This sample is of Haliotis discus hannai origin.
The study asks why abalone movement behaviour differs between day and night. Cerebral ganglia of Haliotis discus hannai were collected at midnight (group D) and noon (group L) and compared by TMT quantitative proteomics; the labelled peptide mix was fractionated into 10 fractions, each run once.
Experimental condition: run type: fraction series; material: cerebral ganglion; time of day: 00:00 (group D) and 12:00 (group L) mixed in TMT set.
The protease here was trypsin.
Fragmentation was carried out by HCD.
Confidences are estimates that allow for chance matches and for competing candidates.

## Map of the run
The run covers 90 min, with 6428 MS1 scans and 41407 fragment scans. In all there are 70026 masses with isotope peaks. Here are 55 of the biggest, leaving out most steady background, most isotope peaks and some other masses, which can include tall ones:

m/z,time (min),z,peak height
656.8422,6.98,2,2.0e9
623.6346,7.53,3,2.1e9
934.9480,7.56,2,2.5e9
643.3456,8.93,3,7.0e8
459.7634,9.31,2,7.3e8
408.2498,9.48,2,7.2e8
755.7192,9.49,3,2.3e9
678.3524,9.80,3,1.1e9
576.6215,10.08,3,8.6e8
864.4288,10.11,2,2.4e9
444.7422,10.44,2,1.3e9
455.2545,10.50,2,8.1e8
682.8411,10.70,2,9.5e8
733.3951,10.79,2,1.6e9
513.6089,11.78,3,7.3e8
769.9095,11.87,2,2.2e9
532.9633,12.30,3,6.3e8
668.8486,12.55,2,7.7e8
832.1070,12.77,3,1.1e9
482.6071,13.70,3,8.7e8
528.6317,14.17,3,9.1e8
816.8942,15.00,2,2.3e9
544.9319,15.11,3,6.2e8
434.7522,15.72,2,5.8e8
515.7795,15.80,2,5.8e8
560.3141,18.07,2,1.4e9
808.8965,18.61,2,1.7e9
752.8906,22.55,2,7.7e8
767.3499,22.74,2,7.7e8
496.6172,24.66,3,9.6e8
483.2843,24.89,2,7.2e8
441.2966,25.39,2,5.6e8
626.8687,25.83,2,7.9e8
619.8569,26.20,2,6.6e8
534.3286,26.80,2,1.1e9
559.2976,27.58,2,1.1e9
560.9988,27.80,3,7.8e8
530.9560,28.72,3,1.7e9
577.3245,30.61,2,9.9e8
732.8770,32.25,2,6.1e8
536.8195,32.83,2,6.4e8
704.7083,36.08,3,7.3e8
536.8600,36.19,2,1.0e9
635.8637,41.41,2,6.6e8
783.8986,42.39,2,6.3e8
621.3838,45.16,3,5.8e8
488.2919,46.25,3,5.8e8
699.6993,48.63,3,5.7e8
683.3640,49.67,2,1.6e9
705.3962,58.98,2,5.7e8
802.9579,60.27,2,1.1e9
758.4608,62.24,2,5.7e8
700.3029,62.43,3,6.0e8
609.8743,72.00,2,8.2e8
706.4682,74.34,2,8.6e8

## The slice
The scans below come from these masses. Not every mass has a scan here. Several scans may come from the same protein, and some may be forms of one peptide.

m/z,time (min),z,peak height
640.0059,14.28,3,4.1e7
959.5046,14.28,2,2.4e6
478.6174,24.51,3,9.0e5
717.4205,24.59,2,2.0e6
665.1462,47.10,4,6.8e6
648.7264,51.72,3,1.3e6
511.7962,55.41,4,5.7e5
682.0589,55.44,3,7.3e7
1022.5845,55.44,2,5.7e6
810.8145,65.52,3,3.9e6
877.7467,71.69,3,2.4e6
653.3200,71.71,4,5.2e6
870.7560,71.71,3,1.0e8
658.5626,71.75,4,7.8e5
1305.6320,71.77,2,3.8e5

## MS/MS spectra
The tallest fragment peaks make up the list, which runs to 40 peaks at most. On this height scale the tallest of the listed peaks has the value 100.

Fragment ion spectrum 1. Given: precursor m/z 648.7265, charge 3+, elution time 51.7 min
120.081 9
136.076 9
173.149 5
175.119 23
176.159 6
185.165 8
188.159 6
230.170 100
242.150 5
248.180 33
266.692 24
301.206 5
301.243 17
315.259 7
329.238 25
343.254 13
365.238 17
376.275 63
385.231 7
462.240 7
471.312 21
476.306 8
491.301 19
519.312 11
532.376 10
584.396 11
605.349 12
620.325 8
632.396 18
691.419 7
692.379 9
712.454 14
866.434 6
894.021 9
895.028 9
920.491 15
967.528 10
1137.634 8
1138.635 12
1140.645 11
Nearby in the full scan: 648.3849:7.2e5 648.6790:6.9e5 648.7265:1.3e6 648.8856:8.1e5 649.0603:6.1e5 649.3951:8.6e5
Fragment matches: whole tag (230.170) | y2++ (266.692) | y1+ (175.119) | b2+ (471.312) | b4+ (712.454) | b1+ (343.254) | b3+ (584.396) | y2+ (532.376) | a1+ (315.259)
Sequence: [TMT6plex]-LQIQVTALSNDK[TMT6plex]R, 99%

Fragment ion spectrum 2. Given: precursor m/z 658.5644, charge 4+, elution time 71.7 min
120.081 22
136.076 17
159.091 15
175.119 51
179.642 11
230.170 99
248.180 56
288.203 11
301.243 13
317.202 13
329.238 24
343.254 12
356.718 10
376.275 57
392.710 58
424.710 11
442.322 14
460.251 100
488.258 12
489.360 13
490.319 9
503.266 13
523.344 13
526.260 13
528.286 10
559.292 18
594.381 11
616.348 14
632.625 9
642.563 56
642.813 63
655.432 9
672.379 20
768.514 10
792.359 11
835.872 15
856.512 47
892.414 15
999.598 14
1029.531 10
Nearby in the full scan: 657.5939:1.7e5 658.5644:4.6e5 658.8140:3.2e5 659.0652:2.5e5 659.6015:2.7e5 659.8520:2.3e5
Fragment matches: whole tag (230.170) | parent-CH4SO++++ iso1 (642.813) | parent-CH4SO++++ (642.563) | y1+ (175.119) | y6+ (672.379) | y15++ (835.872) | y16++ (892.414) | y9++ (526.260) | y4+ (488.258) | b5++ (424.710) | y14++ (792.359)
Sequence: [TMT6plex]-RM[Oxidation]EADISAMQSDLEDAINAQR with a sodium ion in place of a proton (+21.982 Da); the site is not settled, 30%; else [TMT6plex]-RMEADISAM[Oxidation]QSDLEDAINAQR plus a sodium ion in place of a proton (+21.982 Da), site not determined, 10%; else another sequence or form, 60%
Same sequence; the site is what is uncertain.

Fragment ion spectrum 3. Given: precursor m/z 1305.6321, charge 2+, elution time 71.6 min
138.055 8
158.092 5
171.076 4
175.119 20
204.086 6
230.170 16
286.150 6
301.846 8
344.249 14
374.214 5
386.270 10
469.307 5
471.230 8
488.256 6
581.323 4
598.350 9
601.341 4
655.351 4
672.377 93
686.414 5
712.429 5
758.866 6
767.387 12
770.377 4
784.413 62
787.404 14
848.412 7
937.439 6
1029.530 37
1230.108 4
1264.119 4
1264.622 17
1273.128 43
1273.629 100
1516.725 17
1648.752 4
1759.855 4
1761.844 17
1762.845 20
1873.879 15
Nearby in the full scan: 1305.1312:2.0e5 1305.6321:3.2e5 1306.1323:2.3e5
Fragment matches: parent-CH4SO++ iso1 (1273.629) | y6+ (672.377) | b5-CH4SO+ (784.413) | parent-CH4SO++ (1273.128) | y9+ (1029.530) | y16+ iso1 (1762.845) | y1+ (175.119) | y16+ (1761.844) | b12-CH4SO+ (1516.725) | whole tag (230.170) | b15-CH4SO+ (1873.879) | y7+ (787.404) | b1+ (386.270) | b3-CH4SO+ (598.350) | y4-NH3+ (471.230) | b5+ (848.412) | y2-NH3+ (286.150) | y4+ (488.256) | b2-CH4SO+ (469.307) | y1-NH3+ (158.092) | y3+ (374.214) | y6-NH3+ (655.351) | y15+ (1648.752) | y7-NH3+ (770.377) | y5+ (601.341)
Sequence: [TMT6plex]-RM[Oxidation]EADISAMQSDLEDAINAQR picked at isotope +1, 99%

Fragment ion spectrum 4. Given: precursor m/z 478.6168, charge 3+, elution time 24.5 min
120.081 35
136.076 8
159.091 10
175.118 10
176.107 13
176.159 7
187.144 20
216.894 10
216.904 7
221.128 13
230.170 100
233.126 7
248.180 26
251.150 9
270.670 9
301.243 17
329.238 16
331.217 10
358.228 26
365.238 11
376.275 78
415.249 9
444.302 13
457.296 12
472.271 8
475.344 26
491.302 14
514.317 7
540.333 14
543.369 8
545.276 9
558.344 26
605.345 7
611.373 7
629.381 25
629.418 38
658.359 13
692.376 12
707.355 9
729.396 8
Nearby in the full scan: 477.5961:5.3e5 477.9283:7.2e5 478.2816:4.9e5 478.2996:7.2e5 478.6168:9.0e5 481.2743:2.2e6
Fragment matches: whole tag (230.170) | y1+ (376.275) | b1+ (358.228) | b3+ (558.344) | b4+ (629.381) | y2+ (491.302) | b3-H2O+ (540.333) | b2+ (457.296) | y4+ (692.376) | b4-H2O+ (611.373) | y3+ (605.345)
Sequence: [TMT6plex]-QVTALSNDK[TMT6plex], 99%

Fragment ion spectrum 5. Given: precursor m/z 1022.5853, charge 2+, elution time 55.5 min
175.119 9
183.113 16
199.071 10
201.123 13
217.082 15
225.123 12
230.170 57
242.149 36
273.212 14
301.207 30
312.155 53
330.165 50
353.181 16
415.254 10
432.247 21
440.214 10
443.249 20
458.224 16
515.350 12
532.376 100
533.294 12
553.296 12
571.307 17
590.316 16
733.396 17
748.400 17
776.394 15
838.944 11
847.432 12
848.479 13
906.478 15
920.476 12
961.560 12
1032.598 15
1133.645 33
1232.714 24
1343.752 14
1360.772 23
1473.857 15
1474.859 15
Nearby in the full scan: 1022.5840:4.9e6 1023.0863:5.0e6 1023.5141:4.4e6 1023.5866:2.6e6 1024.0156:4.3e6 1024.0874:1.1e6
Against scan 1, the neutral mass is about 100.00 Da heavier. Shared peaks include that scan's y1+ and y2+. Shifted by that mass: that scan's b1+ to 443.249 (b4+ here), b2+ to 571.307 (b5+ here).
Fragment matches: y2+ (532.376) | whole tag (230.170) | b3-H2O+ (312.155) | b3+ (330.165) | internal LQ (242.149) | y8+ (1133.645) | y9+ (1232.714) | y10+ (1360.772) | b4+ (443.249) | b5+ (571.307) | b2-H2O+ (183.113) | internal SELQ (458.224) | y11+ iso1 (1474.859) | y7+ (1032.598) | internal SE (217.082) | y11+ (1473.857) | y10-NH3+ (1343.752) | y5+ (848.479) | b2+ (201.123) | y2-NH3+ (515.350) | b5-H2O+ (553.296) | y6+ (961.560) | internal SE-H2O (199.071) | a4+ (415.254) | y1+ (175.119)
Sequence: LSELQIQVTALSNDK[TMT6plex]R, 99%

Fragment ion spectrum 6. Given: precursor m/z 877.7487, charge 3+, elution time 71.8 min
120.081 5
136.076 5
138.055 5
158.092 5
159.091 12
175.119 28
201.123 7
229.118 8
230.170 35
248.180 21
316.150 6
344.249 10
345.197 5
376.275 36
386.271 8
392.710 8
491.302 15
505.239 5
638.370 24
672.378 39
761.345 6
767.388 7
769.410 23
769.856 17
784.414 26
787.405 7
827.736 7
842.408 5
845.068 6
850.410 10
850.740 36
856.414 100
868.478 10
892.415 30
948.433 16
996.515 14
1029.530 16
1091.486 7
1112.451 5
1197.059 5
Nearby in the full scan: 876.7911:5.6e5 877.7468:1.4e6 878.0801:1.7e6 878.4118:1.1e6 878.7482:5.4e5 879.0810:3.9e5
Fragment matches: parent-CH4SO+++ (856.414) | y6+ (672.378) | whole tag (230.170) | y1+ (175.119) | y9+ (1029.530) | b1+ (386.271) | y7+ (787.405) | y1-NH3+ (158.092)
Sequence: [TMT6plex]-RMEADISAM[Oxidation]QSDLEDAINAQR plus a sodium ion in place of a proton (+21.982 Da), site not determined, 25%; else [TMT6plex]-RM[Oxidation]EADISAMQSDLEDAINAQR + a sodium ion in place of a proton (+21.982 Da) (site open), 15%; else another sequence or form, 60%
Same sequence; the site is what is uncertain.

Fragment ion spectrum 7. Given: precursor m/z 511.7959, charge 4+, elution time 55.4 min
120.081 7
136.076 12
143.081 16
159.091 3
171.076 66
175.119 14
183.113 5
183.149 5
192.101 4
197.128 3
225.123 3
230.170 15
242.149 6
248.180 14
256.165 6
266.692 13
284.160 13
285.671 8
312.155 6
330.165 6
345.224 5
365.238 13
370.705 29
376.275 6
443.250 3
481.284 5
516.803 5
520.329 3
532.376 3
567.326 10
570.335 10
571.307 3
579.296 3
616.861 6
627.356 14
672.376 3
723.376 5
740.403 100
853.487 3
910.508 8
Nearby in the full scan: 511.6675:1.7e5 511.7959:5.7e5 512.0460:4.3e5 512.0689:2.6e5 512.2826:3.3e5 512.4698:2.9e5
The same neutral mass as scan 5, in a different charge state and at about the same time. Shared peaks include scan 5's b3+, b4+, b5+, y1+ and y2+.
Fragment matches: whole tag (230.170) | y1+ (175.119) | y2++ (266.692) | y8++ (567.326) | b3-H2O+ (312.155) | y9++ (616.861) | b3+ (330.165) | y7++ (516.803) | y6++ (481.284) | b2-H2O+ (183.113) | b5+ (571.307) | y10-NH3++ (672.376) | y2+ (532.376) | b4+ (443.250)
Sequence: LSELQIQVTALSNDK[TMT6plex]R, 99%

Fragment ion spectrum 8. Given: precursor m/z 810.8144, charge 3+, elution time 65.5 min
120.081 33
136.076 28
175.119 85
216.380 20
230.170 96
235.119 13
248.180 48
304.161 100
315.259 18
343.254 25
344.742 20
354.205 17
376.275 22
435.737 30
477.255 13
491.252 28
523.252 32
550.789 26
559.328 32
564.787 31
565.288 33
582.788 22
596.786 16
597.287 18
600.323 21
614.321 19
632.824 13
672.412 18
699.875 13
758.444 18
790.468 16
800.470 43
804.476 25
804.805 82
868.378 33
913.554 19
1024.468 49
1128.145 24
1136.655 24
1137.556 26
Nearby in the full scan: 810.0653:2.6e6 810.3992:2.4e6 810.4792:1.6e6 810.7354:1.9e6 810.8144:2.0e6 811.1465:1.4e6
Fragment matches: whole tag (230.170) | y1+ (175.119) | parent-NH3+++ (804.805) | b5+ (800.470) | b3+ (559.328) | parent-H2O+++ (804.476) | b1+ (343.254) | y3++ (344.742) | b6+ (913.554) | a1+ (315.259) | b4+ (672.412)
Sequence: [TMT6plex]-LSELQIQVTALSNDK[TMT6plex]RR picked at isotope +1, 90%

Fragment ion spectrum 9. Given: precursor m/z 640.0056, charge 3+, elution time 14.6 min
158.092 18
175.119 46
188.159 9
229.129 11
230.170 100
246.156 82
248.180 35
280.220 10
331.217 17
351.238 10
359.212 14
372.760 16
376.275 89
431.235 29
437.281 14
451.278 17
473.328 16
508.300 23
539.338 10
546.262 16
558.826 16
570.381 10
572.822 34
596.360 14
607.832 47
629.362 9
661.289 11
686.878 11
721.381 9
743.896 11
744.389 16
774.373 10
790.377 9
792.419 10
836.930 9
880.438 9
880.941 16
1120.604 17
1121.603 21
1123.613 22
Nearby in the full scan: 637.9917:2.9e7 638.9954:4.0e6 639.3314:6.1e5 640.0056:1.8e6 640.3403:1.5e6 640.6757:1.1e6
Fragment matches: whole tag (230.170) | y2+ (246.156) | y1+ (175.119) | b6++ (572.822) | y4+ (431.235) | b5++ (508.300) | y1-NH3+ (158.092) | b4++ (451.278) | b9++ (744.389) | y5+ (546.262) | b8++ (686.878) | y6+ (661.289) | y2-NH3+ (229.129) | b2++ (351.238) | y7+ (774.373) | b7++ (629.362) | b11++ (836.930)
Sequence: [TMT6plex]-K[TMT6plex]NAENELN[Deamidated]DANAR, 99%

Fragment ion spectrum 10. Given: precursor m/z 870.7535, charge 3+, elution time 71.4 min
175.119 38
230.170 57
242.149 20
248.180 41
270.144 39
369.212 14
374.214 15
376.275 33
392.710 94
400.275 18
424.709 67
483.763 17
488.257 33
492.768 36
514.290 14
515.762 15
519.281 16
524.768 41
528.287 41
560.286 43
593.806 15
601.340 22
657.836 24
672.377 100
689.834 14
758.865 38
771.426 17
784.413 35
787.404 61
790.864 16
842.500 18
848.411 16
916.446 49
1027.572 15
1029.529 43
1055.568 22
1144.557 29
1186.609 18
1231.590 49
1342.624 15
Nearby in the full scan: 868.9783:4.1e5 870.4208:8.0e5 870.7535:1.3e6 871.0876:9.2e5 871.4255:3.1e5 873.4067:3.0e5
Fragment matches: y6+ (672.377) | b5++ (424.709) | y7+ (787.404) | whole tag (230.170) | y8+ (916.446) | y11+ (1231.590) | y9+ (1029.529) | b8++ (560.286) | b7++ (524.768) | y1+ (175.119) | b5-CH4SO+ (784.413) | y4+ (488.257) | y10+ (1144.557) | y5+ (601.340) | b8-CH4SO+ (1055.568) | b9-CH4SO+ (1186.609) | b5+ (848.411) | b12++ (790.864) | y3+ (374.214) | b7-H2O++ (515.762) | y12-NH3+ (1342.624) | b10++ (689.834)
Sequence: [TMT6plex]-RM[Oxidation]EADISAMQSDLEDAINAQR picked at isotope +1, 99%

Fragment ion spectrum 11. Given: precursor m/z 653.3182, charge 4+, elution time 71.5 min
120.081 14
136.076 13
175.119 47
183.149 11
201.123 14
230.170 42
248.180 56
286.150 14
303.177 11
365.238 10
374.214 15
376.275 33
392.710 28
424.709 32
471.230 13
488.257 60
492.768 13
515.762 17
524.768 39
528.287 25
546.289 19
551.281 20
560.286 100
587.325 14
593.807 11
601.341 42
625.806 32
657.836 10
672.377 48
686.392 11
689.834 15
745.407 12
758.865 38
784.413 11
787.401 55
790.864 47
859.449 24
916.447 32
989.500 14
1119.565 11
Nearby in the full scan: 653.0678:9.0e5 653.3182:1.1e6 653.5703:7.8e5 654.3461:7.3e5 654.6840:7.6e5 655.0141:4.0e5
Fragment matches: b8++ (560.286) | y4+ (488.257) | y7+ (787.401) | y6+ (672.377) | b12++ (790.864) | y1+ (175.119) | y5+ (601.341) | whole tag (230.170) | b7++ (524.768) | b5++ (424.709) | y8+ (916.447) | b9++ (625.806) | b8-H2O++ (551.281) | b7-H2O++ (515.762) | b10++ (689.834) | y3+ (374.214) | internal IS (201.123) | y2-NH3+ (286.150) | y4-NH3+ (471.230) | b5-CH4SO+ (784.413) | b8+ (1119.565) | y2+ (303.177)
Sequence: [TMT6plex]-RM[Oxidation]EADISAMQSDLEDAINAQR picked at isotope +1, 99%

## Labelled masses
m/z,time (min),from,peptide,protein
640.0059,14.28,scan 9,[TMT6plex]-K[TMT6plex]NAENELN[Deamidated]DANAR,Paramyosin (A0A286QYA2)
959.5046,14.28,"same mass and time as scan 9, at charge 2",[TMT6plex]-K[TMT6plex]NAENELN[Deamidated]DANAR,Paramyosin (A0A286QYA2)
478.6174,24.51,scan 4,[TMT6plex]-QVTALSNDK[TMT6plex],Paramyosin (A0A286QYA2)
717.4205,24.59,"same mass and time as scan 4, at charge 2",[TMT6plex]-QVTALSNDK[TMT6plex],Paramyosin (A0A286QYA2)
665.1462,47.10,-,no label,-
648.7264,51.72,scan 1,[TMT6plex]-LQIQVTALSNDK[TMT6plex]R,Paramyosin (A0A286QYA2)
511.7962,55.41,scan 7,LSELQIQVTALSNDK[TMT6plex]R,Paramyosin (A0A286QYA2)
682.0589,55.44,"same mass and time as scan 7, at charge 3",LSELQIQVTALSNDK[TMT6plex]R,Paramyosin (A0A286QYA2)
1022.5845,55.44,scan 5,LSELQIQVTALSNDK[TMT6plex]R,Paramyosin (A0A286QYA2)
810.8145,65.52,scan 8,[TMT6plex]-LSELQIQVTALSNDK[TMT6plex]RR picked at isotope +1,Paramyosin (A0A286QYA2)
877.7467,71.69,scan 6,[TMT6plex]-RMEADISAM[Oxidation]QSDLEDAINAQR with a sodium ion in place of a proton (+21.982 Da) (unlocalised) (only a guess),"Paramyosin (A0A286QYA2), if the peptide is right"
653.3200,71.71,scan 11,[TMT6plex]-RM[Oxidation]EADISAMQSDLEDAINAQR picked at isotope +1,Paramyosin (A0A286QYA2)
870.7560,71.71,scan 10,[TMT6plex]-RM[Oxidation]EADISAMQSDLEDAINAQR picked at isotope +1,Paramyosin (A0A286QYA2)
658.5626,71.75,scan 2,[TMT6plex]-RM[Oxidation]EADISAMQSDLEDAINAQR with a sodium ion in place of a proton (+21.982 Da) (unlocalised) (only a guess),"Paramyosin (A0A286QYA2), if the peptide is right"
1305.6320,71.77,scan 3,[TMT6plex]-RM[Oxidation]EADISAMQSDLEDAINAQR picked at isotope +1,Paramyosin (A0A286QYA2)

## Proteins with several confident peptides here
- Scans 1, 3, 4, 5, 7, 8, 9, 10 and 11: 6 peptides of Paramyosin (A0A286QYA2, Haliotis discus). These scans cover residues 623-672 of its 860 residues. Scans 2 and 6 may belong here too.